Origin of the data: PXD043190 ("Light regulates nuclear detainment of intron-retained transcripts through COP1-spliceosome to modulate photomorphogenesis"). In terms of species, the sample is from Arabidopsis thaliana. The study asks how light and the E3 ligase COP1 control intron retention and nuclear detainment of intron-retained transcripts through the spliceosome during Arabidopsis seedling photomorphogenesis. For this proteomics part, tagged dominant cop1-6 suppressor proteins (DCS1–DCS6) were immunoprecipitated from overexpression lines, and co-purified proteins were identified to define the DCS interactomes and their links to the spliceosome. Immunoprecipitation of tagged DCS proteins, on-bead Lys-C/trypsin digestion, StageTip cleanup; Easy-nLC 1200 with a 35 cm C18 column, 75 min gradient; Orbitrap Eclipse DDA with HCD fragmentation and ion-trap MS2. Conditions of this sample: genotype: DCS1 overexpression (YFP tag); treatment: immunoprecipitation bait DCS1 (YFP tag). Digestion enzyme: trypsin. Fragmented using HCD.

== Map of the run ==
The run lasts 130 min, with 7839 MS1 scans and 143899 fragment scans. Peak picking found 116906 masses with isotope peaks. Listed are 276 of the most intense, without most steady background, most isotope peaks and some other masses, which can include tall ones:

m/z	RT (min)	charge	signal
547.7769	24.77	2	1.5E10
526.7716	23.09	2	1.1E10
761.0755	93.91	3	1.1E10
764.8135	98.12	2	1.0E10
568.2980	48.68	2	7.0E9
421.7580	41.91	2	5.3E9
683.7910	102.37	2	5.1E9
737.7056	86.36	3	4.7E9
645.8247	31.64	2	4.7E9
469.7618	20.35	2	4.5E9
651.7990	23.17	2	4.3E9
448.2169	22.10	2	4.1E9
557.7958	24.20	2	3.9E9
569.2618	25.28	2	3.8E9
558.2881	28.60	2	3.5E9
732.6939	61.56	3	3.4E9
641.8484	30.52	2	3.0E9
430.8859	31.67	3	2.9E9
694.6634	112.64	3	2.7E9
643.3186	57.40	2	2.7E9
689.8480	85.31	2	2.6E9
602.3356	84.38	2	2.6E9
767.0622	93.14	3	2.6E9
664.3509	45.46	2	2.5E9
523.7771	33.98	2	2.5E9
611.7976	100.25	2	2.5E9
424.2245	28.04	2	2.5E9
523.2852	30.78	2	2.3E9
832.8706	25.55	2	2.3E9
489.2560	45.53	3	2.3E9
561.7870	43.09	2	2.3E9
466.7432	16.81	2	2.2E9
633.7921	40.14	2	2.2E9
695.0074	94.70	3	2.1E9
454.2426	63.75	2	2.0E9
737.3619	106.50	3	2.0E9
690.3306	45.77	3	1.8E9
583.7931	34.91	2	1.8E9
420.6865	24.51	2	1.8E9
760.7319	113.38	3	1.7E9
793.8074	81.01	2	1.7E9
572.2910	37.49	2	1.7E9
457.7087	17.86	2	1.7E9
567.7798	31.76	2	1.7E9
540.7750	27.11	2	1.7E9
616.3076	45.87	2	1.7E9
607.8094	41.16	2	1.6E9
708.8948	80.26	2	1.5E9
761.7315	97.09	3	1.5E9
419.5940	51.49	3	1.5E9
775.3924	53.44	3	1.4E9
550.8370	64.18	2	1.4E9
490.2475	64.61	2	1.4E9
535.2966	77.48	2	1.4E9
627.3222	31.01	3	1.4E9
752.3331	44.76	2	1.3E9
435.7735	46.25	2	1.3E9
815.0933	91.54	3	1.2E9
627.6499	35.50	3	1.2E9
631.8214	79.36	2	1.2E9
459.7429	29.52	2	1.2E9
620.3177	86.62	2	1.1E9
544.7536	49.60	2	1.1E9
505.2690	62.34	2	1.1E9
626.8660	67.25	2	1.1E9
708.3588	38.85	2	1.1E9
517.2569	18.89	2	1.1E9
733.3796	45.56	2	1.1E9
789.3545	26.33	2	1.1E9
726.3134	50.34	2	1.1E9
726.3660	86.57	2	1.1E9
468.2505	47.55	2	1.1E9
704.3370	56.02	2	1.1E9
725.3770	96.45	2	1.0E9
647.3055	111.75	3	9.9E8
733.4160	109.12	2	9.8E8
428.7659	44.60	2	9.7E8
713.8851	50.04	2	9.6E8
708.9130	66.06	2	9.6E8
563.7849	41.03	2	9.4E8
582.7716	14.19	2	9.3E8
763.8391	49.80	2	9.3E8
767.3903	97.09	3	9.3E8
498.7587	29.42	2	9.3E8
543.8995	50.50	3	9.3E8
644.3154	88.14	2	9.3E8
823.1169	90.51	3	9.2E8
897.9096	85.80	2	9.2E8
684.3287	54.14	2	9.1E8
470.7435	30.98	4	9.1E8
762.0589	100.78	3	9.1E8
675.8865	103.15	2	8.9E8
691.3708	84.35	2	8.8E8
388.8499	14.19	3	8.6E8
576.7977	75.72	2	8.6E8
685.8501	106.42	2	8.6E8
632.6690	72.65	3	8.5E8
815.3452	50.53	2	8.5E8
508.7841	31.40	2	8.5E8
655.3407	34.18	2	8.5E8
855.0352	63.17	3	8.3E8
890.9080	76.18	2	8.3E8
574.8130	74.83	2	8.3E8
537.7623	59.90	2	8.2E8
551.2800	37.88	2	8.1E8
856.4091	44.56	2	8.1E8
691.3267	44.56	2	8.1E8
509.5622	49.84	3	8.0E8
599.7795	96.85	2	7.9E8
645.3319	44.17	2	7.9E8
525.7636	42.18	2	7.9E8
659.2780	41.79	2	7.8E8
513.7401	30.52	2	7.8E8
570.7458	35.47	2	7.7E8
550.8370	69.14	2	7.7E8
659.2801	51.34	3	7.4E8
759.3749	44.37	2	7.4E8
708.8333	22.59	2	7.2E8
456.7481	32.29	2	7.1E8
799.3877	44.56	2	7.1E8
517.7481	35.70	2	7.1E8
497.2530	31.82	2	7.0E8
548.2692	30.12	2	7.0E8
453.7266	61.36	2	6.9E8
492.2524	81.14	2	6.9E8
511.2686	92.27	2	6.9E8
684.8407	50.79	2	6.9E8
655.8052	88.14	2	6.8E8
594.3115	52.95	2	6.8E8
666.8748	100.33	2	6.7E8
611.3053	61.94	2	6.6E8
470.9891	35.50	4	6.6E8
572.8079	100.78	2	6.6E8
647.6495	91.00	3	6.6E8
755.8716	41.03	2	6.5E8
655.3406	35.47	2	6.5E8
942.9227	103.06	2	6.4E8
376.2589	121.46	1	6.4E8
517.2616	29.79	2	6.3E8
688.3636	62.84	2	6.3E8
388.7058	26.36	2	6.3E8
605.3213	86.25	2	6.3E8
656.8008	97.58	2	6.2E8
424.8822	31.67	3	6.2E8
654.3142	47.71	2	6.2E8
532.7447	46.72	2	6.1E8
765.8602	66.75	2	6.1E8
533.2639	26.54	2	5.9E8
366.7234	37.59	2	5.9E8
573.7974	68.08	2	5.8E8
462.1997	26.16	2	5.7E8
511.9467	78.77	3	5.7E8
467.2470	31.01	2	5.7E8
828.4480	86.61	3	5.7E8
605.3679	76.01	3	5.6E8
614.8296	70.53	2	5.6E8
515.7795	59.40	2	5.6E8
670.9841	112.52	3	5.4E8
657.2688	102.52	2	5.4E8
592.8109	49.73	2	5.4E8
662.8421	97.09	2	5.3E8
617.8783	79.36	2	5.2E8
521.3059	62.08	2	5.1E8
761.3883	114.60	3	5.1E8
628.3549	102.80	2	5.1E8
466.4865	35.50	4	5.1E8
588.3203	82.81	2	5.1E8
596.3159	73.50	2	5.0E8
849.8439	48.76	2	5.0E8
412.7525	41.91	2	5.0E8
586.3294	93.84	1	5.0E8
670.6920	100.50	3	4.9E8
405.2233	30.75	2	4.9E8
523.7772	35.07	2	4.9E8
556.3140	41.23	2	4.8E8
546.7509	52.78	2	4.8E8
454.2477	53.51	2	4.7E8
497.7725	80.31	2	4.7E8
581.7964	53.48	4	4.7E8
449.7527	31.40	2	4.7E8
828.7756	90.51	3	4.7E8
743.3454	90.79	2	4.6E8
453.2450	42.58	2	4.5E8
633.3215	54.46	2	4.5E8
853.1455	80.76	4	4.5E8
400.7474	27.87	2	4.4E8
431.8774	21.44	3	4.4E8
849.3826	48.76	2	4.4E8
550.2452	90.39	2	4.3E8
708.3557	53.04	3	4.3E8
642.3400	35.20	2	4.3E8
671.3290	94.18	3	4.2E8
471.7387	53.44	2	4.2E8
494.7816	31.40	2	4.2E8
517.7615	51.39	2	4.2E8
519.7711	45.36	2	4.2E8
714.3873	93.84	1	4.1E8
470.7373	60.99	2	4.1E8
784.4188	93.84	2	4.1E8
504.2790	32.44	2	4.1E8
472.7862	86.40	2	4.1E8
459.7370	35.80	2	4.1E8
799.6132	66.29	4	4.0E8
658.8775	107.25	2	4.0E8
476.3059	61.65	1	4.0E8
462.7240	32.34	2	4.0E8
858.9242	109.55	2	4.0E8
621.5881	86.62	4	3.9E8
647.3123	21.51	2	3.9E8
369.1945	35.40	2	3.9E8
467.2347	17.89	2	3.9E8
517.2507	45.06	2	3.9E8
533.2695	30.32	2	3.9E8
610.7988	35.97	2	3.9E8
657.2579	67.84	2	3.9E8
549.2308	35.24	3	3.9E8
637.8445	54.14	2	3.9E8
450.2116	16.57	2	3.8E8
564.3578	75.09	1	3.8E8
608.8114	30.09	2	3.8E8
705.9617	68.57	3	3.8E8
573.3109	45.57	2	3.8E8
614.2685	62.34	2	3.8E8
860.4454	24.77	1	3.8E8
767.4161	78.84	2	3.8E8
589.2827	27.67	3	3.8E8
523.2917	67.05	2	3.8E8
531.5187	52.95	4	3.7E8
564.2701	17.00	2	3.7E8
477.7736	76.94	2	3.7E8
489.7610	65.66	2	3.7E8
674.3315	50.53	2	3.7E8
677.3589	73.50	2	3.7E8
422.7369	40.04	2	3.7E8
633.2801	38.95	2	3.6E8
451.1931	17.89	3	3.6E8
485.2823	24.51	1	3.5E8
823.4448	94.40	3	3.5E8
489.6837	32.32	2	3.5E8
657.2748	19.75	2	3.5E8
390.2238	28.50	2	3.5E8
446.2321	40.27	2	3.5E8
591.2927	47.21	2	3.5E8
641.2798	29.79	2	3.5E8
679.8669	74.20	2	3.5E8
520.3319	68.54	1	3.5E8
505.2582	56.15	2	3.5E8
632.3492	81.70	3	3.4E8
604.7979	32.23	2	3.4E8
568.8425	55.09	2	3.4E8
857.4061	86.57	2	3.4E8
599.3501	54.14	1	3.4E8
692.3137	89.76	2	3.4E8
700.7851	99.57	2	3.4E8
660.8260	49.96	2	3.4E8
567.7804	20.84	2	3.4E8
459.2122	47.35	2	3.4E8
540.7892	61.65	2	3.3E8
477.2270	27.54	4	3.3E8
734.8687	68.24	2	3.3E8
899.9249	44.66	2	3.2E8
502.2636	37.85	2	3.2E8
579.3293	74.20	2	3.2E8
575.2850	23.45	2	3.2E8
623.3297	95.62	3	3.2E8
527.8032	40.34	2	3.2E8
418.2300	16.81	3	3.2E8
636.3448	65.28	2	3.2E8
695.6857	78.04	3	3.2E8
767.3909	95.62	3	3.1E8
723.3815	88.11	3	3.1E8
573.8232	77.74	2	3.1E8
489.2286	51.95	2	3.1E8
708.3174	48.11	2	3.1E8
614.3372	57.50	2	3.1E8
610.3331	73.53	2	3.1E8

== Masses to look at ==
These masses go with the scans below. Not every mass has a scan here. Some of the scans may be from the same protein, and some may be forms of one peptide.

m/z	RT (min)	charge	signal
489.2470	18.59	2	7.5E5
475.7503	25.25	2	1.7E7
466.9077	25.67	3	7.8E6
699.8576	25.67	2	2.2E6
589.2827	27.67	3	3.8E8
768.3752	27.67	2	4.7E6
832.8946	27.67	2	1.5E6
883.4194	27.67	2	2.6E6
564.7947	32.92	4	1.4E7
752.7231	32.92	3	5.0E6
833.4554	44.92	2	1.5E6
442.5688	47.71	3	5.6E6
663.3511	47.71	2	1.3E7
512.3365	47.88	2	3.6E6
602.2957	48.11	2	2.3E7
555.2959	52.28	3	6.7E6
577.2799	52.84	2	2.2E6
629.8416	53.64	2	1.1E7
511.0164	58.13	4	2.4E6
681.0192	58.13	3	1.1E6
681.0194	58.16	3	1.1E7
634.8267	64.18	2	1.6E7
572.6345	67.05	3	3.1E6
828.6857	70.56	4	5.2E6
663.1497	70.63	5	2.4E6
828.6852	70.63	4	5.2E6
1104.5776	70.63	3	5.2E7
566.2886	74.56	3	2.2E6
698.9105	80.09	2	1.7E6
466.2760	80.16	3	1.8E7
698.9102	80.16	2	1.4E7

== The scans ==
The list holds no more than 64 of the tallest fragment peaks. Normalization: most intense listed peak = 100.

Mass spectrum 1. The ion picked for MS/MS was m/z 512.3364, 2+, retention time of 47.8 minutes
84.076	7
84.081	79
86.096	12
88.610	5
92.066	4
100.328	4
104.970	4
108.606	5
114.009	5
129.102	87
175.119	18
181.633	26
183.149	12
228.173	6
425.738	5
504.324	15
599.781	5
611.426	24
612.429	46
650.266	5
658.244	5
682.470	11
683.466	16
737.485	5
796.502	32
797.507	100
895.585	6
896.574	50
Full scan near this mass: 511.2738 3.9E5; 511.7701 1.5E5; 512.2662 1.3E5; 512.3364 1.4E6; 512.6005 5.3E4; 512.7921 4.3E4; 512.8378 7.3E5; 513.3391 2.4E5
Annotation:
  84.081 imm K-NH3
  86.096 imm L/I
  175.119 y1
  228.173 b2
  611.426 y5
  682.470 y6
  796.502 y7
  895.585 y8
Suggested sequence: KVNAPLLLR - very strong
From: S-formylglutathione hydrolase (SFGH, Q8LAS8)

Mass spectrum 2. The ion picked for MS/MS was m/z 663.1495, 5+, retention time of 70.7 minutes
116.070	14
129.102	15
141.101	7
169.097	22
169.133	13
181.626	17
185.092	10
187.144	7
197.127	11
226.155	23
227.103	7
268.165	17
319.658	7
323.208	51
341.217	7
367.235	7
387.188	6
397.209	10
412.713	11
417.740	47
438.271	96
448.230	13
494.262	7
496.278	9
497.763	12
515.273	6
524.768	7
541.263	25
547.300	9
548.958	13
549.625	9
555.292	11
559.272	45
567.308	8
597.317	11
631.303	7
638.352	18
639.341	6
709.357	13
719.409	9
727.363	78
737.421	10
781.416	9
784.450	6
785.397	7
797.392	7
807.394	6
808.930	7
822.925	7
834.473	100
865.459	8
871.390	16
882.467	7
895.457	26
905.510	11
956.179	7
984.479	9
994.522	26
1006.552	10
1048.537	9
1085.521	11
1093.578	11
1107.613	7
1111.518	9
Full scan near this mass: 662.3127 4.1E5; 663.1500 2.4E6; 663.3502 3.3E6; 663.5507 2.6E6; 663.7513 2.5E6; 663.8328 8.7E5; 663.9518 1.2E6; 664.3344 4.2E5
Annotation:
  116.070 y1
  141.101 PA-CO internal
  169.097 PA internal
  169.133 PV-CO internal
  185.092 b3-H2O++
  197.127 PV internal
  226.155 y2-H2O
  227.103 EP internal
  268.165 PAV internal
  319.658 b6-H2O++
  323.208 y3-H2O
  341.217 y3
  367.235 PAVV internal
  387.188 b3
  397.209 PVAE internal
  412.713 b8++
  417.740 y8++
  438.271 y4
  448.230 b9++
  494.262 PVAEP internal
  496.278 PAVVE internal
  497.763 b10++
  541.263 b5-H2O
  547.300 b11++
  559.272 b5
  567.308 y5
  638.352 y6
  709.357 b7-H2O
  719.409 y7-H2O
  727.363 b7
  737.421 y7
  807.394 b8-NH3
  834.473 y8
  895.457 b9
  905.510 y9
  994.522 b10
  1006.552 y10
  1107.613 y11
Suggested sequence: KEEATPAPAVVETPVKEPETTTTAPVAEPPKP - very strong
From: Plasma membrane-associated cation-binding protein 1 (PCAP1, Q96262)

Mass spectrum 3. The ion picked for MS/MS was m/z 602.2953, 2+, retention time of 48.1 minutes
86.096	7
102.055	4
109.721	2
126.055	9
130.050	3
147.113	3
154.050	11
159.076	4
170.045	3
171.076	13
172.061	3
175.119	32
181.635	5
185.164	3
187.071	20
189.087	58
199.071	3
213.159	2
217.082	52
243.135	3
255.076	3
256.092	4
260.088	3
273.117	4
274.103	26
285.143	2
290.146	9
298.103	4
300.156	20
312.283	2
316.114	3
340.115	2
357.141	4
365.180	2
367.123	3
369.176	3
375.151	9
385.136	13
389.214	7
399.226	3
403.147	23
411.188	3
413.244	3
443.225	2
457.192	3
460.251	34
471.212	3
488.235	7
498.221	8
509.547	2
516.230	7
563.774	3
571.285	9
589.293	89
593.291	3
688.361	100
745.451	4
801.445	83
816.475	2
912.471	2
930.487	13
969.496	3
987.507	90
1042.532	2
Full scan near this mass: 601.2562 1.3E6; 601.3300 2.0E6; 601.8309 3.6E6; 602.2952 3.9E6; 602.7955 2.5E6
Annotation:
  86.096 imm L/I
  102.055 imm E
  159.076 EG-CO internal
  175.119 y1
  185.164 LV-CO internal
  187.071 EG internal
  189.087 a2
  199.071 b2-H2O
  213.159 LV internal
  217.082 b2
  243.135 EL internal
  256.092 b3-H2O
  273.117 y2-NH3
  274.103 b3
  290.146 y2
  298.103 EGE-H2O internal
  300.156 GEL internal
  316.114 EGE internal
  375.151 a4
  385.136 b4-H2O
  389.214 y3
  399.226 GELV internal
  403.147 b4
  443.225 y4-NH3
  460.251 y4
  488.235 a5
  498.221 b5-H2O
  516.230 b5
  571.285 y5-H2O
  589.293 y5
  593.291 p-H2O++
  688.361 y6
  801.445 y7
  912.471 y8-H2O
  930.487 y8
  969.496 y9-H2O
  987.507 y9
Suggested sequence: SEGELVEAVDR - very strong
From: Protoporphyrinogen oxidase 1, chloroplastic (PPOX1, P55826)

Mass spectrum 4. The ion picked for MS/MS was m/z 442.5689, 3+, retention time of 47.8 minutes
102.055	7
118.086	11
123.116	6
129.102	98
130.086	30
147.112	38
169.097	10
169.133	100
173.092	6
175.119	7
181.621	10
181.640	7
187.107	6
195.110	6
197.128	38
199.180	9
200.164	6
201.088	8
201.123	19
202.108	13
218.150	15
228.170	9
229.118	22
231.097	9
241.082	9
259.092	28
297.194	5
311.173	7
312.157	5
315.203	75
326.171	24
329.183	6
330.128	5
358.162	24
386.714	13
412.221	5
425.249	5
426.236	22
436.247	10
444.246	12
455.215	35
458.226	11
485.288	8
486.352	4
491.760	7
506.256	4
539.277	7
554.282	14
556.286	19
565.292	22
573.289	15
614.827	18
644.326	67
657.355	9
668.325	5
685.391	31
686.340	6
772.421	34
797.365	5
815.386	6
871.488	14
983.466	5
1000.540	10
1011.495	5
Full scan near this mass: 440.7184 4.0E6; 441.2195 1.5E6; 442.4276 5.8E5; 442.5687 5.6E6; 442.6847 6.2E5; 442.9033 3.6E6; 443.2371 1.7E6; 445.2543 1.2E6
Annotation:
  102.055 imm E
  129.102 y1-H2O
  130.086 y1-NH3
  147.112 y1
  169.097 PA internal
  169.133 a2
  173.092 AE-CO internal
  197.128 b2
  201.088 AE internal
  201.123 y2-NH3
  218.150 y2
  228.170 VK internal
  229.118 VE internal
  231.097 EE-CO internal
  241.082 EE-H2O internal
  259.092 EE internal
  297.194 y3-H2O
  311.173 KAE-H2O internal
  315.203 y3
  326.171 b3
  329.183 KAE internal
  330.128 AEE internal
  358.162 VEE internal
  386.714 y7++
  426.236 y4-H2O
  436.247 y8++
  444.246 y4
  455.215 b4
  458.226 KAEE internal
  491.760 y9-H2O++
  506.256 b9++
  554.282 b5
  556.286 y10-H2O++
  565.292 y10++
  573.289 y5
  614.827 y11++
  644.326 y6
  772.421 y7
  871.488 y8
  1000.540 y9
  1011.495 b9
Suggested sequence: PVEEVKAEEPAK - very strong
From: Plasma membrane-associated cation-binding protein 1 (PCAP1, Q96262)

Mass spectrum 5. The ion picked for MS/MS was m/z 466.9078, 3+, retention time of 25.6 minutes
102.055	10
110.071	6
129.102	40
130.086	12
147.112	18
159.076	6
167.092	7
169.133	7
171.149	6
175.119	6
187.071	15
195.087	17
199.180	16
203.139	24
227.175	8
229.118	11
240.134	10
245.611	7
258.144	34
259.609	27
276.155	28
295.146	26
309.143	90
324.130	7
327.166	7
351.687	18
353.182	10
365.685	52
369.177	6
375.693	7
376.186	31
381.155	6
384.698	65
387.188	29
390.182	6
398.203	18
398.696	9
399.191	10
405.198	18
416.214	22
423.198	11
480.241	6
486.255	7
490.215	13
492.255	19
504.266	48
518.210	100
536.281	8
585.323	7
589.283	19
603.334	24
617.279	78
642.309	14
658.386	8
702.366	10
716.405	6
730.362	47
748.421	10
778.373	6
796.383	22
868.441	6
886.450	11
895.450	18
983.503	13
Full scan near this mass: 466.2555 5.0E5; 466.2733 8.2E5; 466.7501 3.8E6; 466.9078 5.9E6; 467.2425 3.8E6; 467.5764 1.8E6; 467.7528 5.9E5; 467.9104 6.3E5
Annotation:
  102.055 imm E
  129.102 y1-H2O
  130.086 y1-NH3
  147.112 y1
  258.144 y2-H2O
  276.155 y2
  387.188 y3-H2O
  390.182 b8-NH3++
  398.203 b4-H2O
  398.696 b8++
  399.191 b4-NH3
  405.198 y3
  416.214 b4
  486.255 y4-H2O
  492.255 y9++
  504.266 y4
  585.323 y5-H2O
  603.334 y5
  642.309 b6
  778.373 b8-H2O
  796.383 b8
  868.441 y8-H2O
  886.450 y8
  895.450 b9
  983.503 y9
Suggested sequence: KGETPET[Dehydrated]AVVEEK - strong
From: Plasma membrane-associated cation-binding protein 1 (PCAP1, Q96262)

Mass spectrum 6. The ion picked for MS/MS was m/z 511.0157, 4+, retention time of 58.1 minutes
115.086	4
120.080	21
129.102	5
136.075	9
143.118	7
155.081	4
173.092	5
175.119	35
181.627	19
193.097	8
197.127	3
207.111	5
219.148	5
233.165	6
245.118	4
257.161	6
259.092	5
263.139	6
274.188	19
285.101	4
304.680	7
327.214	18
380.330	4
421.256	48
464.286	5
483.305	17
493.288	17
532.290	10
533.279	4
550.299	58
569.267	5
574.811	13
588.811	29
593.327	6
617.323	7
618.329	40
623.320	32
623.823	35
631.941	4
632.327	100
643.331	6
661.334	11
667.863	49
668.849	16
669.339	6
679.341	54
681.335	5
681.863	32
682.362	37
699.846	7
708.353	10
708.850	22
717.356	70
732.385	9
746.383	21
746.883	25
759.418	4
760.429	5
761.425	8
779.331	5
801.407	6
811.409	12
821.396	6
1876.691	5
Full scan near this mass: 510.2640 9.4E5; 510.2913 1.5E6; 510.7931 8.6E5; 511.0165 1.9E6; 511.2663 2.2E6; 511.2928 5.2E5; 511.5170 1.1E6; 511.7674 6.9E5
Annotation:
  120.080 imm F
  143.118 a2
  155.081 PG internal
  175.119 y1
  257.161 y2-NH3
  259.092 EE internal
  274.188 y2
  304.680 b6++
  327.214 b3
  421.256 y3
  493.288 b5-H2O
  532.290 y4-H2O
  550.299 y4
  569.267 PGREE internal
  588.811 b11++
  623.320 b12-H2O++
  623.823 b12-H2O++ 13C
  632.327 b12++
  661.334 y5-H2O
  679.341 y5
  681.863 b13++
  682.362 b13++ 13C
  708.353 y12-H2O++
  717.356 y12++
  746.383 b14++
  746.883 b14++ 13C
Suggested sequence: GIRPSPPGREESVEEFVR - very strong
From: Protoporphyrinogen oxidase 1, chloroplastic (PPOX1, P55826)

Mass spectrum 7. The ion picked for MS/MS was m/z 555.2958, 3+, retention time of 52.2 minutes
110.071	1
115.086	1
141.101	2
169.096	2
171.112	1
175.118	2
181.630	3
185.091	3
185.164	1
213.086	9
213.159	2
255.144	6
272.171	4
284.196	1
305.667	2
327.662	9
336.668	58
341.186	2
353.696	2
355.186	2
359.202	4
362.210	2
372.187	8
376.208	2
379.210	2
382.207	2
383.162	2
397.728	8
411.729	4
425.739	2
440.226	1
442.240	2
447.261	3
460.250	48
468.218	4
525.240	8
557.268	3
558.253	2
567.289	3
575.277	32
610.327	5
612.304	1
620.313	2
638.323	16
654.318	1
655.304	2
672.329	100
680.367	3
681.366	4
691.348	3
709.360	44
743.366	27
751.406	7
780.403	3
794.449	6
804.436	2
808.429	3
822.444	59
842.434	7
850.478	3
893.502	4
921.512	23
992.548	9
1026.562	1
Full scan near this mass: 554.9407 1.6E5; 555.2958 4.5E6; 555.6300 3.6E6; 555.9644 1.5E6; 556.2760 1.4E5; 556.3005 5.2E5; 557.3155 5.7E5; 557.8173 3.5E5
Annotation:
  110.071 imm H
  115.086 a2
  141.101 AP-CO internal
  169.096 AP internal
  171.112 GI internal
  175.118 y1
  185.091 SP internal
  185.164 LV-CO internal
  213.086 PD internal
  213.159 LV internal
  255.144 y2-NH3
  272.171 y2
  284.196 ALV internal
  327.662 y6-H2O++
  336.668 y6++
  355.186 b8++
  359.202 y3
  372.187 y7++
  379.210 HGIA internal
  411.729 b9++
  440.226 a5
  442.240 y4-H2O
  460.250 y4
  468.218 b5
  525.240 b6
  557.268 y5-H2O
  558.253 y5-NH3
  575.277 y5
  610.327 a7
  620.313 b7-H2O
  638.323 b7
  654.318 y6-H2O
  655.304 y6-NH3
  672.329 y6
  681.366 a8
  691.348 b8-H2O
  709.360 b8
  743.366 y7
  794.449 a9
  804.436 b9-H2O
  822.444 b9
  842.434 y8
  921.512 b10
  992.548 b11
  1026.562 y10
Suggested sequence: AASTHGIALVAPDTSPR - very strong
From: S-formylglutathione hydrolase (SFGH, Q8LAS8)

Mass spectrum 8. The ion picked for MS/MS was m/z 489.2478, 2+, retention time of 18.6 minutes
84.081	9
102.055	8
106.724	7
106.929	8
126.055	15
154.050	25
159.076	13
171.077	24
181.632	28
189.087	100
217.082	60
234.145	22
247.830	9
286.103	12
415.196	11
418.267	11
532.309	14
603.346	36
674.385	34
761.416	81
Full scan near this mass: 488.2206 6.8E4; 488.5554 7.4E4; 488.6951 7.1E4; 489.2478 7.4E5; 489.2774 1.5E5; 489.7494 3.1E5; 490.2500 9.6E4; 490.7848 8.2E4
Annotation:
  84.081 imm K-NH3
  102.055 imm E
  159.076 SA internal
  189.087 a2
  217.082 b2
  234.145 y2
  286.103 b3-H2O
  418.267 y4
  532.309 y5
  603.346 y6
  674.385 y7
  761.416 y8
Suggested sequence: SESAANALSK - very strong
From: Protoporphyrinogen oxidase 1, chloroplastic (PPOX1, P55826)

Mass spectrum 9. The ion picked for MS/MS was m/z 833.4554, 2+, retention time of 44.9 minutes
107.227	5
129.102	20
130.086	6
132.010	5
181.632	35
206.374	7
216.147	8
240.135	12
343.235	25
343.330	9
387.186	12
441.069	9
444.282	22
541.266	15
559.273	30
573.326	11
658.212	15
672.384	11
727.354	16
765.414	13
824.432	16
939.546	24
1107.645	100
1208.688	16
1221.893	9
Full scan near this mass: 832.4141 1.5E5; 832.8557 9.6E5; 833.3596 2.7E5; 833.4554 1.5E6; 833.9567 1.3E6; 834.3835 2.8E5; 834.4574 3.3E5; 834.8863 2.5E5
Relative to scan 2, the neutral mass is about 1645.81 Da lighter. Recurring here: that scan's b3, b5 and b7.
Annotation:
  129.102 y1-H2O
  130.086 y1-NH3
  240.135 b2-H2O
  343.235 y3
  387.186 b3
  444.282 y4
  541.266 b5-H2O
  559.273 b5
  573.326 y5
  672.384 y6
  727.354 b7
  939.546 y9
  1107.645 y11
  1208.688 y12
Suggested sequence: KEEATPAPAVVETPVK - very strong
From: Plasma membrane-associated cation-binding protein 1 (PCAP1, Q96262)

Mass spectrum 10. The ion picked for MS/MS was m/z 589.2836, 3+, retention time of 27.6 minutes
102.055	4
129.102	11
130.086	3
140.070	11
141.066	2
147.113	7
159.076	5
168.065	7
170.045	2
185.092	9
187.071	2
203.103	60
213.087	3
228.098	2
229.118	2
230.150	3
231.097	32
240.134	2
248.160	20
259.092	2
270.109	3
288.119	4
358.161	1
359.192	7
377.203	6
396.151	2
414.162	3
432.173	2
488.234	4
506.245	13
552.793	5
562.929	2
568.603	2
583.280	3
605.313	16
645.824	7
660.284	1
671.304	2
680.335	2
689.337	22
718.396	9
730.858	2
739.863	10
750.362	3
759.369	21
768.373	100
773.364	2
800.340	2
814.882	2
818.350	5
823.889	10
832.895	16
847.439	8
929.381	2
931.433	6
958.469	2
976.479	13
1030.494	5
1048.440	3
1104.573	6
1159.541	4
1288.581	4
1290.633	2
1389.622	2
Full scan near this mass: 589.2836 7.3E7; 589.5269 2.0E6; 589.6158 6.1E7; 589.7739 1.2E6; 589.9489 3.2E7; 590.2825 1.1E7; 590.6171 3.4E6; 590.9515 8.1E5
Annotation:
  102.055 imm E
  129.102 y1-H2O
  130.086 y1-NH3
  141.066 GT-H2O internal
  147.113 y1
  159.076 GT internal
  187.071 EG internal
  203.103 a2
  213.087 b2-H2O
  229.118 VE internal
  230.150 y2-H2O
  231.097 b2
  248.160 y2
  259.092 EE internal
  270.109 b3-H2O
  288.119 b3
  358.161 VEE internal
  359.192 y3-H2O
  377.203 y3
  488.234 y4-H2O
  506.245 y4
  552.793 y9++
  583.280 p-H2O+++
  605.313 y5
  645.824 y11++
  680.335 y12-H2O++
  689.337 y12++
  718.396 y6
  730.858 y13-H2O++
  739.863 y13++
  759.369 y14-H2O++
  768.373 y14++
  823.889 y15-H2O++
  832.895 y15++
  847.439 y7
  958.469 y8-H2O
  976.479 y8
  1048.440 b10
  1104.573 y9
  1290.633 y11
Suggested sequence: TEGTSGEKEEIVEETK - very strong
From: Plasma membrane-associated cation-binding protein 1 (PCAP1, Q96262)

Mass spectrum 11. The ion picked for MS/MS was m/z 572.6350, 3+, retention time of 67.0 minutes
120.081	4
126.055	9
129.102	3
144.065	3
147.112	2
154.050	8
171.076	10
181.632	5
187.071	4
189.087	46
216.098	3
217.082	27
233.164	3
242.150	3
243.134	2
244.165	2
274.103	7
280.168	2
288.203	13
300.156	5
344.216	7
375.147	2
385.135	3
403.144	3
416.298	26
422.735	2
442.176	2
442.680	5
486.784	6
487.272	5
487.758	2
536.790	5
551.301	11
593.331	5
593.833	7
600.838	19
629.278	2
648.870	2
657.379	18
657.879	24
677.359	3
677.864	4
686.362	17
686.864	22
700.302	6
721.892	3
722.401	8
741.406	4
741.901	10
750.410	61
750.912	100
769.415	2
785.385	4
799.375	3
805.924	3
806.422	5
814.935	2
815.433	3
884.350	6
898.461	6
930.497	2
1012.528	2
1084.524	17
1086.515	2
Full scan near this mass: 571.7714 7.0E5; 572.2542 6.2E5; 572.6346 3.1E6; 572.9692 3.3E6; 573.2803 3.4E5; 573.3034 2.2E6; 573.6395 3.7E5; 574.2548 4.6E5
Compared with scan 3, this peptide measures about 512.31 Da heavier. Recurring here: that scan's b2, b3 and b4.
Annotation:
  129.102 y1-H2O
  147.112 y1
  187.071 EG internal
  189.087 a2
  217.082 b2
  243.134 EL internal
  274.103 b3
  300.156 GEL internal
  344.216 y5++
  385.135 b4-H2O
  403.144 b4
  416.298 y3
  486.784 y8++
  551.301 y9++
  600.838 y10++
  648.870 y11-NH3++
  657.379 y11++
  657.879 y11++ 13C
  721.892 y12++
  741.406 y13-H2O++
  741.901 y13-NH3++
  750.410 y13++
  750.912 y13++ 13C
  785.385 b14++
  805.924 y14-H2O++
  806.422 y14-NH3++
  814.935 y14++
  815.433 y14++ 13C
Suggested sequence: SEGELVEAVDRDLRK - very strong
From: Protoporphyrinogen oxidase 1, chloroplastic (PPOX1, P55826)

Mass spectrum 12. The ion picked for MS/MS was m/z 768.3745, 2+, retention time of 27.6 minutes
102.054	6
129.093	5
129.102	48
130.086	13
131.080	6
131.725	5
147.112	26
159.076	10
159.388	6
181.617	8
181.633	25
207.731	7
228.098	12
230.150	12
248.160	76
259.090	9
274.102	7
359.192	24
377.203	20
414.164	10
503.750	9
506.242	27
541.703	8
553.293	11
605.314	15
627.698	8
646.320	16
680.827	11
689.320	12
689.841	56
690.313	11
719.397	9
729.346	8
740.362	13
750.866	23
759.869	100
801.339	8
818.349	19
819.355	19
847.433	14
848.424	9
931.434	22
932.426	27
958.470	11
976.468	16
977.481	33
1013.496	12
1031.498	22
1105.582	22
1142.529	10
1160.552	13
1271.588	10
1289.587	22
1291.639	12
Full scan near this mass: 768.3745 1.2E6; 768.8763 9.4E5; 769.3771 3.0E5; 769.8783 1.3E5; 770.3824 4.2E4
Compared with scan 10, this peptide measures about 230.09 Da lighter. The two peak together, so the shorter may have broken off the longer in the ion source. Recurring here: that scan's y1, y2, y3, y4, y5, y7 and y8. Shifted by that mass: that scan's b10 to 818.349 (b8 here).
Annotation:
  102.054 imm E
  129.102 y1-H2O
  130.086 y1-NH3
  131.080 a2
  147.112 y1
  159.076 b2
  228.098 b3-H2O
  230.150 y2-H2O
  248.160 y2
  259.090 EE internal
  274.102 SGE internal
  359.192 y3-H2O
  377.203 y3
  414.164 b5-H2O
  506.242 y4
  605.314 y5
  680.827 y12-NH3++
  689.320 b7
  759.869 p-NH3++
  801.339 b8-NH3
  818.349 b8
  819.355 b8 13C
  847.433 y7
  931.434 b9
  958.470 y8-H2O
  976.468 y8
  1142.529 b11-NH3
Suggested sequence: GTSGEKEEIVEETK - very strong
From: Plasma membrane-associated cation-binding protein 1 (PCAP1, Q96262)

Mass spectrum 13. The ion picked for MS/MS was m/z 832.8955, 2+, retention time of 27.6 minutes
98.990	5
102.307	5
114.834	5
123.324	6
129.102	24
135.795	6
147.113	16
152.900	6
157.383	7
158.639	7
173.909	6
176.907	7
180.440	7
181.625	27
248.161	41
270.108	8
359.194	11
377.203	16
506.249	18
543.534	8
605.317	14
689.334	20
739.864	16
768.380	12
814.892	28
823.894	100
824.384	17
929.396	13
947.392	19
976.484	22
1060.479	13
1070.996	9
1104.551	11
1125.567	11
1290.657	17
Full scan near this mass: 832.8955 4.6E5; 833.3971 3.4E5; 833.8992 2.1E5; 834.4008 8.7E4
Relative to scan 10, the neutral mass is about 101.05 Da lighter. The two peak together, so the shorter may have broken off the longer in the ion source. Shared peaks include that scan's y3, y4, y5, y8, y11, y12++, y13++ and y14++. Moved by the same mass: scan 10's b10 to 947.392 (b9 here).
Annotation:
  129.102 y1-H2O
  147.113 y1
  248.161 y2
  270.108 b3-H2O
  359.194 y3-H2O
  377.203 y3
  506.249 y4
  605.317 y5
  689.334 y12++
  739.864 y13++
  768.380 y14++
  823.894 p-H2O++
  824.384 p-NH3++
  929.396 b9-H2O
  947.392 b9
  976.484 y8
  1060.479 b10
  1290.657 y11
Suggested sequence: EGTSGEKEEIVEETK - very strong
From: Plasma membrane-associated cation-binding protein 1 (PCAP1, Q96262)

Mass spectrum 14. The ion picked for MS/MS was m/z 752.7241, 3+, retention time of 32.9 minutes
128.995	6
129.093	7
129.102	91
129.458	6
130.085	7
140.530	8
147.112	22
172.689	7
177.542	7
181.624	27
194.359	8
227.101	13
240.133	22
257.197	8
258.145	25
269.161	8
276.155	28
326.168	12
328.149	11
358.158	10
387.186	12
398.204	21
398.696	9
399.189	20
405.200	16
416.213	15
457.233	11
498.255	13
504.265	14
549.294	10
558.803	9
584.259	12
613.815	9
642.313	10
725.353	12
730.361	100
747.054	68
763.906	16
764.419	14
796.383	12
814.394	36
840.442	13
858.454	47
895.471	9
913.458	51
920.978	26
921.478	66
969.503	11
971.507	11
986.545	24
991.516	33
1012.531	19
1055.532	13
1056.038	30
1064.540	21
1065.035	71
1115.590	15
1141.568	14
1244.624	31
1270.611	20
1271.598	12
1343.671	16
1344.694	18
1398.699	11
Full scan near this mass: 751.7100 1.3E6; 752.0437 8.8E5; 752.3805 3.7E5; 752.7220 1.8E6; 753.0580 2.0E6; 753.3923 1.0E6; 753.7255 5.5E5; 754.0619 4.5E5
Against scan 5, this peptide measures about 857.45 Da heavier. Recurring here: scan 5's b4, b6, y1, y2, y3 and y4. Shifted by that mass, divided by the ion's charge: scan 5's y9++ to 920.978 (y16++ here).
Annotation:
  129.102 y1-H2O
  130.085 y1-NH3
  147.112 y1
  227.101 PE internal
  257.197 KK internal
  258.145 y2-H2O
  276.155 y2
  326.168 PEV internal
  328.149 ETP internal
  358.158 VEE internal
  387.186 y3-H2O
  398.204 b4-H2O
  398.696 b8-H2O++
  399.189 b4-NH3
  405.200 y3
  416.213 b4
  457.233 b9++
  498.255 b10-NH3++
  504.265 y4
  549.294 y9-H2O++
  613.815 y10-H2O++
  642.313 b6
  725.353 b7-H2O
  730.361 y6
  747.054 p-NH3+++
  763.906 b14++
  796.383 b8-H2O
  814.394 b8
  840.442 y7-H2O
  858.454 y7
  913.458 b9
  920.978 y16++
  971.507 y17++
  986.545 y8
  1012.531 b10
  1055.532 b19++
  1056.038 y19-NH3++
  1064.540 y19++
  1115.590 y9
  1141.568 b11
  1244.624 y10
  1270.611 b12
  1398.699 b13
Suggested sequence: KGETPETAVVEEKKPEVEEK - very strong
From: Plasma membrane-associated cation-binding protein 1 (PCAP1, Q96262)

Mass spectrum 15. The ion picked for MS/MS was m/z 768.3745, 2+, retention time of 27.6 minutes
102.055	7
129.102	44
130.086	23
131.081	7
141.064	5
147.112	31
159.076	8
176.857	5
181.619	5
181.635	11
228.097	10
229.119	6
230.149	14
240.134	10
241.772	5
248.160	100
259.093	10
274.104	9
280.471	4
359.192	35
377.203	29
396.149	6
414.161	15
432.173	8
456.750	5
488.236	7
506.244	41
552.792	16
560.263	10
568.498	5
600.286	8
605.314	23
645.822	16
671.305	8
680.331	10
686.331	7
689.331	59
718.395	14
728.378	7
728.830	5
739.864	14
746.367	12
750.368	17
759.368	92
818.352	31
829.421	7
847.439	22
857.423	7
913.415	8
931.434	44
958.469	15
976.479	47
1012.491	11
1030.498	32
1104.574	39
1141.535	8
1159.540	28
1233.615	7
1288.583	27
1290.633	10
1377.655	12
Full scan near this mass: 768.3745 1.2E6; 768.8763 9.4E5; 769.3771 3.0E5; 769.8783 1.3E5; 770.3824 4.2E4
The same precursor as scan 12 and at about the same time. The peaks in common include scan 12's b9, y1, y2, y3, y4, y5, y7 and y8.
Annotation:
  102.055 imm E
  129.102 y1-H2O
  130.086 y1-NH3
  131.081 a2
  141.064 b2-H2O
  147.112 y1
  159.076 b2
  228.097 b3-H2O
  229.119 VE internal
  230.149 y2-H2O
  248.160 y2
  259.093 EE internal
  274.104 SGE internal
  359.192 y3-H2O
  377.203 y3
  414.161 b5-H2O
  432.173 b5
  488.236 y4-H2O
  506.244 y4
  552.792 y9++
  560.263 b6
  605.314 y5
  645.822 y11++
  671.305 b7-H2O
  680.331 y12-H2O++
  689.331 y12++
  718.395 y6
  739.864 y13++
  759.368 p-H2O++
  818.352 b8
  829.421 y7-H2O
  847.439 y7
  913.415 b9-H2O
  931.434 b9
  958.469 y8-H2O
  976.479 y8
  1012.491 b10-H2O
  1030.498 b10
  1104.574 y9
  1141.535 b11-H2O
  1159.540 b11
  1233.615 y10
  1288.583 b12
  1290.633 y11
  1377.655 y12
Suggested sequence: GTSGEKEEIVEETK - very strong
From: Plasma membrane-associated cation-binding protein 1 (PCAP1, Q96262)

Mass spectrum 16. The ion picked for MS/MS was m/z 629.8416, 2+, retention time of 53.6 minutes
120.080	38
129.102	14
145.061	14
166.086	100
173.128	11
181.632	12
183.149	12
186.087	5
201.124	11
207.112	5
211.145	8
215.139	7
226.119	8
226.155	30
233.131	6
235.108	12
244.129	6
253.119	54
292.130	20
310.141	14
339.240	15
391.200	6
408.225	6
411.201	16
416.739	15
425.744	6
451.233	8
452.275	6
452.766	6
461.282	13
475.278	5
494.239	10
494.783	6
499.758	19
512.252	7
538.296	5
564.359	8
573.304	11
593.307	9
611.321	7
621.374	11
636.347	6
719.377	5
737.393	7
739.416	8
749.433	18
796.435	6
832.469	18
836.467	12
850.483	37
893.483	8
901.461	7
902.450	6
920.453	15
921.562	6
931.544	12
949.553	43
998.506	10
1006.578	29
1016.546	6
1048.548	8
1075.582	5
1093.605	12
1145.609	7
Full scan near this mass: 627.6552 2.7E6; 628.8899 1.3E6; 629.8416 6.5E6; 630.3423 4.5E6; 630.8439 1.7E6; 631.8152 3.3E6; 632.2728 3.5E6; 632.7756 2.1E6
Annotation:
  120.080 imm F
  145.061 GS internal
  166.086 y1
  173.128 TV-CO internal
  183.149 a2
  186.087 QG internal
  201.124 TV internal
  211.145 b2
  226.119 PQ internal
  226.155 PK internal
  235.108 y2-H2O
  244.129 VGS internal
  253.119 y2
  292.130 y3-H2O
  310.141 y3
  339.240 b3
  391.200 y4-H2O
  411.201 PQGQ internal
  416.739 b8-H2O++
  425.744 b8++
  475.278 b9++
  494.783 b10-H2O++
  512.252 PQGQT internal
  538.296 b11-H2O++
  573.304 y11++
  611.321 PQGQTV internal
  621.374 b6
  636.347 PKPQGQ internal
  749.433 b7
  832.469 b8-H2O
  850.483 b8
  920.453 y9
  921.562 a9
  931.544 b9-H2O
  949.553 b9
  1006.578 b10
  1048.548 y10
  1093.605 b11
  1145.609 y11
Suggested sequence: LPKPQGQTVGSF - very strong
From: Protoporphyrinogen oxidase 1, chloroplastic (PPOX1, P55826)

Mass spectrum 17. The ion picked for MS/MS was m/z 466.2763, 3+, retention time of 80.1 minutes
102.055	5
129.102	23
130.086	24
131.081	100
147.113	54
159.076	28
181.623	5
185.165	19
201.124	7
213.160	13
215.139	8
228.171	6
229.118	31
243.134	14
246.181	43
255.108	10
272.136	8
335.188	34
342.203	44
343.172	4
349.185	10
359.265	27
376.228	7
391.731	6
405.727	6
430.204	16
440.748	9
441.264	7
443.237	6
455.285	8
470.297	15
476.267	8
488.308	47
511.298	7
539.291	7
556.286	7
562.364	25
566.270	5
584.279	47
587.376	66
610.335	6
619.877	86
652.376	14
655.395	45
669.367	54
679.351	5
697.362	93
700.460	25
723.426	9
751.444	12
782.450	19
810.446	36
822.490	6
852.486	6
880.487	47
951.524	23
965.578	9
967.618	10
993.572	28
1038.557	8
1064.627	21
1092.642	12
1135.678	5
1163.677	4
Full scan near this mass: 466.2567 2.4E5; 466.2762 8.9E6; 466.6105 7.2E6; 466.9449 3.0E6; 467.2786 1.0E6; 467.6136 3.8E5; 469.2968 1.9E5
Annotation:
  102.055 imm E
  129.102 y1-H2O
  130.086 y1-NH3
  131.081 a2
  147.113 y1
  159.076 b2
  185.165 LV-CO internal
  201.124 VE-CO internal
  213.160 LV internal
  215.139 EL-CO internal
  228.171 y2-H2O
  229.118 VE internal
  243.134 EL internal
  246.181 y2
  272.136 DR internal
  342.203 LVE internal
  343.172 ADR internal
  349.185 b7++
  359.265 y3
  405.727 b8++
  430.204 b4
  455.285 LLVE internal
  470.297 y4-H2O
  488.308 y4
  556.286 a6
  562.364 y10++
  566.270 b6-H2O
  584.279 b6
  587.376 y5
  619.877 y11++
  655.395 y12++
  669.367 a7
  679.351 b7-H2O
  697.362 b7
  700.460 y6
  782.450 a8
  810.446 b8
  967.618 y9
  1038.557 b10
Suggested sequence: SADRPGLLVELVK - very strong
From: ACT domain-containing protein ACR11 (ACR11, Q9FZ47)

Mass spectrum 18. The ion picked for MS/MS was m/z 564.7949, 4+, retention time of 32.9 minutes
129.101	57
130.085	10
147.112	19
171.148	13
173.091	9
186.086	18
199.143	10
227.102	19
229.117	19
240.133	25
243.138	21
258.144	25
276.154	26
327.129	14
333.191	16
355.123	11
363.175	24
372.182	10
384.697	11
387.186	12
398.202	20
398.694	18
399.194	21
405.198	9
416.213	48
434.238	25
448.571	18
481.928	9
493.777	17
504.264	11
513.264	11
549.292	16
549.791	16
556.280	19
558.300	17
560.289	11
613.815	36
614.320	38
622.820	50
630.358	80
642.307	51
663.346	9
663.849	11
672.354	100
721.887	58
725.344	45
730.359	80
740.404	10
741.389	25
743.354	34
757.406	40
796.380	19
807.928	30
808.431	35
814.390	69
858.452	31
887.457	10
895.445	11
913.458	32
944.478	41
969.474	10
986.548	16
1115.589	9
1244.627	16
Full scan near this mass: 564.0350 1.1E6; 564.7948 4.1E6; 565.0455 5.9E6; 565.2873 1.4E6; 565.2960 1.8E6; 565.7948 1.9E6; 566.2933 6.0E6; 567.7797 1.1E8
Same neutral mass as scan 14, at another charge and at about the same time. Shared peaks include scan 14's y2, y3, y4, y6, y7, y8, y9 and y10.
Annotation:
  129.101 y1-H2O
  130.085 y1-NH3
  147.112 y1
  171.148 VV-CO internal
  173.091 TA internal
  199.143 VV internal
  227.102 PE internal
  229.117 VE internal
  258.144 y2-H2O
  276.154 y2
  363.175 b7-H2O++
  372.182 b7++
  387.186 y3-H2O
  398.202 b4-H2O
  398.694 b8-H2O++
  405.198 y3
  416.213 b4
  448.571 y11+++
  493.777 y8++
  504.264 y4
  513.264 b5
  549.292 y9-H2O++
  549.791 y9-H2O++ 13C
  558.300 y9++
  560.289 p-H2O++++
  613.815 y10-H2O++
  614.320 y16+++
  622.820 y10++
  642.307 b6
  663.346 y11-H2O++
  663.849 y11-H2O++ 13C
  672.354 y11++
  721.887 y12++
  725.344 b7-H2O
  730.359 y6
  743.354 b7
  757.406 y13++
  796.380 b8-H2O
  807.928 y14++
  808.431 y14++ 13C
  814.390 b8
  858.452 y7
  895.445 b9-H2O
  913.458 b9
  986.548 y8
  1115.589 y9
  1244.627 y10
Suggested sequence: KGETPETAVVEEKKPEVEEK - very strong
From: Plasma membrane-associated cation-binding protein 1 (PCAP1, Q96262)

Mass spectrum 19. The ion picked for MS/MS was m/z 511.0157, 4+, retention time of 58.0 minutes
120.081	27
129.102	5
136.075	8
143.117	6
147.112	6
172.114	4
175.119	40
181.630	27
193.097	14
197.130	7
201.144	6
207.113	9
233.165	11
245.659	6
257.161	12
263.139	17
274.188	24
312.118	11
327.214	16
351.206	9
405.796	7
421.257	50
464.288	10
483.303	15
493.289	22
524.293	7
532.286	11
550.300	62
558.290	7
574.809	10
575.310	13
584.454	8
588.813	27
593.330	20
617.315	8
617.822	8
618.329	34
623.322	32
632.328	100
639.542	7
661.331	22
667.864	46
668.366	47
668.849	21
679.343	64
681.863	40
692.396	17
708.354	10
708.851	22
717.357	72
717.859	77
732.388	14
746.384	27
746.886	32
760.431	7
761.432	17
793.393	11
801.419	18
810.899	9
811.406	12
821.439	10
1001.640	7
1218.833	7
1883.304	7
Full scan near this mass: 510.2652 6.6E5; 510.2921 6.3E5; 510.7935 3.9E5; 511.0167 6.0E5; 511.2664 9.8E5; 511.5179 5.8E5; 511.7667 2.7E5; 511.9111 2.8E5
Same precursor as scan 6 and at about the same time. Recurring here: scan 6's b13++, b14++, y1, y2, y3, y4, y5 and y12++.
Annotation:
  120.081 imm F
  143.117 a2
  175.119 y1
  257.161 y2-NH3
  274.188 y2
  327.214 b3
  421.257 y3
  493.289 b5-H2O
  524.293 b10++
  532.286 y4-H2O
  550.300 y4
  588.813 b11++
  623.322 b12-H2O++
  632.328 b12++
  661.331 y5-H2O
  679.343 y5
  681.863 b13++
  708.354 y12-H2O++
  717.357 y12++
  717.859 y12++ 13C
  746.384 b14++
  746.886 b14++ 13C
  810.899 b15++
  811.406 b15++ 13C
Suggested sequence: GIRPSPPGREESVEEFVR - very strong
From: Protoporphyrinogen oxidase 1, chloroplastic (PPOX1, P55826)

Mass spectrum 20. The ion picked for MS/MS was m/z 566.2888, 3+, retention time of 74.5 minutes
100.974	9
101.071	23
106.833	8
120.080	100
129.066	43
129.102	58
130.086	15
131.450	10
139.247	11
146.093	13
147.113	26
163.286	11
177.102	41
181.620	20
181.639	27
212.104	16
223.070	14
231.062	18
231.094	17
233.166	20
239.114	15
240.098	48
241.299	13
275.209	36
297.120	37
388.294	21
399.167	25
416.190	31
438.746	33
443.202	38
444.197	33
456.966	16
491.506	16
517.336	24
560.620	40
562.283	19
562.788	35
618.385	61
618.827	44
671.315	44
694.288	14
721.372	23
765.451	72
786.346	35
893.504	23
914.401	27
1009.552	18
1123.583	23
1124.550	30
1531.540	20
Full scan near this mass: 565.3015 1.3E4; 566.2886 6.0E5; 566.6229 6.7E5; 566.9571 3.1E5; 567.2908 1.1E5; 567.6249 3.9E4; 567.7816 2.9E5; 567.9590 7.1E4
Annotation:
  101.071 a1
  120.080 imm F
  129.102 y1-H2O
  130.086 y1-NH3
  147.113 y1
  231.062 DD internal
  239.114 b2-H2O
  240.098 b2-NH3
  275.209 y2
  297.120 b3-NH3
  388.294 y3
  438.746 y7-NH3++
  443.202 b4-H2O
  444.197 b4-NH3
  517.336 y4
  560.620 p-NH3+++
  562.283 y9++
  618.385 y5
  618.827 y10++
  671.315 b6-H2O
  765.451 y6
  786.346 b7-H2O
  893.504 y7
  914.401 b8-H2O
  1123.583 y9
Suggested sequence: QQGFLDDQFTELKK - very strong
From: Histidine-containing phosphotransfer protein 2 (AHP2, Q9ZNV8)

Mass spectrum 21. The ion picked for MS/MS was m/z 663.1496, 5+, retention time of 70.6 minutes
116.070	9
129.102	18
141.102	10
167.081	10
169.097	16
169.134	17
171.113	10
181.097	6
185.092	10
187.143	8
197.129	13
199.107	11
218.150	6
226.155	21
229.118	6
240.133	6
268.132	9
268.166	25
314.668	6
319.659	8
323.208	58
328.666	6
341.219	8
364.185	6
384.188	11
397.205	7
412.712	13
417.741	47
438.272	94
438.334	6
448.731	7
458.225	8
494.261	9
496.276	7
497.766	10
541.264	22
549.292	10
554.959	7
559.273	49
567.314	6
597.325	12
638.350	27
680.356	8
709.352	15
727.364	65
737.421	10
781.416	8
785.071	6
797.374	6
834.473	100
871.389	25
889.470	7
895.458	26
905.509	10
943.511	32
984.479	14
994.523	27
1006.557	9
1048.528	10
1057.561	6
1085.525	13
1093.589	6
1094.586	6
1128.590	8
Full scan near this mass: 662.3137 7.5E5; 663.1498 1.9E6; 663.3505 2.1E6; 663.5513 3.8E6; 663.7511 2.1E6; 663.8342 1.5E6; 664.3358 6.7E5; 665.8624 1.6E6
Same precursor as scan 2 and at about the same time. The peaks in common include scan 2's y4, y5, y6, y7, y8, y8++, y9 and y10.
Annotation:
  116.070 y1
  141.102 PA-CO internal
  169.097 PA internal
  169.134 PV-CO internal
  171.113 y3++
  181.097 TP-H2O internal
  185.092 b3-H2O++
  197.129 PV internal
  199.107 TP internal
  226.155 y2-H2O
  229.118 VE internal
  240.133 b2-H2O
  268.166 PAV internal
  319.659 b6-H2O++
  323.208 y3-H2O
  328.666 b6++
  341.219 y3
  364.185 b7++
  412.712 b8++
  417.741 y8++
  438.272 y4
  458.225 b4
  494.261 PVAEP internal
  496.276 PAVVE internal
  497.766 b10++
  541.264 b5-H2O
  559.273 b5
  567.314 y5
  597.325 PAVVET internal
  638.350 y6
  709.352 b7-H2O
  727.364 b7
  737.421 y7
  834.473 y8
  895.458 b9
  905.509 y9
  994.523 b10
  1006.557 y10
  1093.589 b11
  1094.586 b11 13C
Suggested sequence: KEEATPAPAVVETPVKEPETTTTAPVAEPPKP - very strong
From: Plasma membrane-associated cation-binding protein 1 (PCAP1, Q96262)

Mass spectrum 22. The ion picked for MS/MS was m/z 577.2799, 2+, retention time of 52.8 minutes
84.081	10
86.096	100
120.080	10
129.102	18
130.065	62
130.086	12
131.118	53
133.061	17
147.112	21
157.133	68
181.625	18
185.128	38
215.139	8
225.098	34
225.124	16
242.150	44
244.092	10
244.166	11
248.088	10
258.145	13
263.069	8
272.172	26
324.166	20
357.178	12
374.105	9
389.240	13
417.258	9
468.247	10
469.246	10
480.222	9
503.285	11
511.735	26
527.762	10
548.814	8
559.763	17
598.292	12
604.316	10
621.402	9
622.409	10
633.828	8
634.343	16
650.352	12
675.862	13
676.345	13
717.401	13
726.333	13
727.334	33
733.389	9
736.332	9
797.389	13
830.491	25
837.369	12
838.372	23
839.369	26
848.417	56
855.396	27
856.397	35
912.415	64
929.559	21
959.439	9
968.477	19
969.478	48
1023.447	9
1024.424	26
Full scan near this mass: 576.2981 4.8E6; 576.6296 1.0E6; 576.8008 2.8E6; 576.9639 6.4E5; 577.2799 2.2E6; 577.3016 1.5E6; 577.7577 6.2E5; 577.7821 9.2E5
Annotation:
  84.081 imm K-NH3
  86.096 imm L/I
  120.080 imm F
  129.102 y1-H2O
  130.086 y1-NH3
  147.112 y1
  225.124 b2-NH3
  242.150 b2
  258.145 y2-H2O
  357.178 b3
  389.240 y3
  503.285 y4
  511.735 y8-H2O++
  650.352 y5
  733.389 y6-CH4SO
  797.389 y6
  848.417 y7-CH4SO
  912.415 y7
  1023.447 y8-NH3
Suggested sequence: LQDM[Oxidation]FNLEK - very strong
From: Histidine-containing phosphotransfer protein 2 (AHP2, Q9ZNV8)

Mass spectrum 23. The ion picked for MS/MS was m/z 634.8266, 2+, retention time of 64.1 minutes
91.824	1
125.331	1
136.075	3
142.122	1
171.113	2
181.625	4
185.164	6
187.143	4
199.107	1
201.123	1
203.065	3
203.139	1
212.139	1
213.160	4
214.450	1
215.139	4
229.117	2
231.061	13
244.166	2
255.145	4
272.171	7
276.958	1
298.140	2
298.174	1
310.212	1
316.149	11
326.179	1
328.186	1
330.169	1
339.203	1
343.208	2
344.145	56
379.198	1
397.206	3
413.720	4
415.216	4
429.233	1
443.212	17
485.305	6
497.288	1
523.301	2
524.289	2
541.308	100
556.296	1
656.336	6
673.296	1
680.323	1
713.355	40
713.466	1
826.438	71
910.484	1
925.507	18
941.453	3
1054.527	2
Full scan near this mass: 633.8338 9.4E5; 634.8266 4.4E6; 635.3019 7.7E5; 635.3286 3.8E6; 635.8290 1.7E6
Annotation:
  171.113 LG internal
  185.164 LV-CO internal
  199.107 PT internal
  201.123 DL-CO internal
  203.065 a2
  213.160 LV internal
  229.117 DL internal
  231.061 b2
  255.145 y2-NH3
  272.171 y2
  316.149 a3
  326.179 y3-NH3
  328.186 DLV internal
  343.208 y3
  344.145 b3
  413.720 y8++
  415.216 a4
  443.212 b4
  523.301 y5-H2O
  541.308 y5
  556.296 b5
  656.336 y6
  713.355 y7
  826.438 y8
  925.507 y9
Suggested sequence: DDLVLGDPTAPR - very strong
From: Protoporphyrinogen oxidase 1, chloroplastic (PPOX1, P55826)

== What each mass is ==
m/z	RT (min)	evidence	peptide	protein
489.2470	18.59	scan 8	SESAANALSK	PPOX1
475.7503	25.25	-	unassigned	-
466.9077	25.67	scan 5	KGETPET[Dehydrated]AVVEEK	PCAP1
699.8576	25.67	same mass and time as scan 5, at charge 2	KGETPET[Dehydrated]AVVEEK	PCAP1
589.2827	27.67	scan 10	TEGTSGEKEEIVEETK	PCAP1
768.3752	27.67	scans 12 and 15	GTSGEKEEIVEETK	PCAP1
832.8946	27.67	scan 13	EGTSGEKEEIVEETK	PCAP1
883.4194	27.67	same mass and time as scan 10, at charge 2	TEGTSGEKEEIVEETK	PCAP1
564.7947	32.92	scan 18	KGETPETAVVEEKKPEVEEK	PCAP1
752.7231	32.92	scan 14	KGETPETAVVEEKKPEVEEK	PCAP1
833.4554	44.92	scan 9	KEEATPAPAVVETPVK	PCAP1
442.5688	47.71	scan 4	PVEEVKAEEPAK	PCAP1
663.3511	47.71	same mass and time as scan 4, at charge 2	PVEEVKAEEPAK	PCAP1
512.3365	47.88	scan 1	KVNAPLLLR	SFGH
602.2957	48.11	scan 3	SEGELVEAVDR	PPOX1
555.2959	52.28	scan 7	AASTHGIALVAPDTSPR	SFGH
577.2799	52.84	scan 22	LQDM[Oxidation]FNLEK	AHP2
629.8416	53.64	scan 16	LPKPQGQTVGSF	PPOX1
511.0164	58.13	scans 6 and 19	GIRPSPPGREESVEEFVR	PPOX1
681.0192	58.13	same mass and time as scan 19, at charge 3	GIRPSPPGREESVEEFVR	PPOX1
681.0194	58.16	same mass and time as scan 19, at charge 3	GIRPSPPGREESVEEFVR	PPOX1
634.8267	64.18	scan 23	DDLVLGDPTAPR	PPOX1
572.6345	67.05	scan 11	SEGELVEAVDRDLRK	PPOX1
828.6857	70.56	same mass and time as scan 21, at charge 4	KEEATPAPAVVETPVKEPETTTTAPVAEPPKP	PCAP1
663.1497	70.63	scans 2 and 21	KEEATPAPAVVETPVKEPETTTTAPVAEPPKP	PCAP1
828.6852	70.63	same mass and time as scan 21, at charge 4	KEEATPAPAVVETPVKEPETTTTAPVAEPPKP	PCAP1
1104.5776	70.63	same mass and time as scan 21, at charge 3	KEEATPAPAVVETPVKEPETTTTAPVAEPPKP	PCAP1
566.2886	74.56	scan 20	QQGFLDDQFTELKK	AHP2
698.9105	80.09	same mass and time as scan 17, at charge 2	SADRPGLLVELVK	ACR11
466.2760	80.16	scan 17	SADRPGLLVELVK	ACR11
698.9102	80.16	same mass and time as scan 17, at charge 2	SADRPGLLVELVK	ACR11

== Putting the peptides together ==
- Scans 1 and 7: 2 peptides of S-formylglutathione hydrolase (SFGH, Q8LAS8). These scans cover residues 73-89 and 247-255 of its 284 residues.
- Scans 2, 4, 5, 9, 10, 12, 13, 14, 15, 18 and 21: 8 peptides of Plasma membrane-associated cation-binding protein 1 (PCAP1, Q96262). These scans cover residues 140-151 and 158-225 of its 225 residues.
- Scans 3, 6, 8, 11, 16, 19 and 23: 6 peptides of Protoporphyrinogen oxidase 1, chloroplastic (PPOX1, P55826). These scans cover residues 133-144, 182-199, 268-279, 350-359 and 439-453 of its 537 residues.
- Scans 20 and 22: 2 peptides of Histidine-containing phosphotransfer protein 2 (AHP2, Q9ZNV8). These scans cover residues 21-34 and 133-141 of its 156 residues.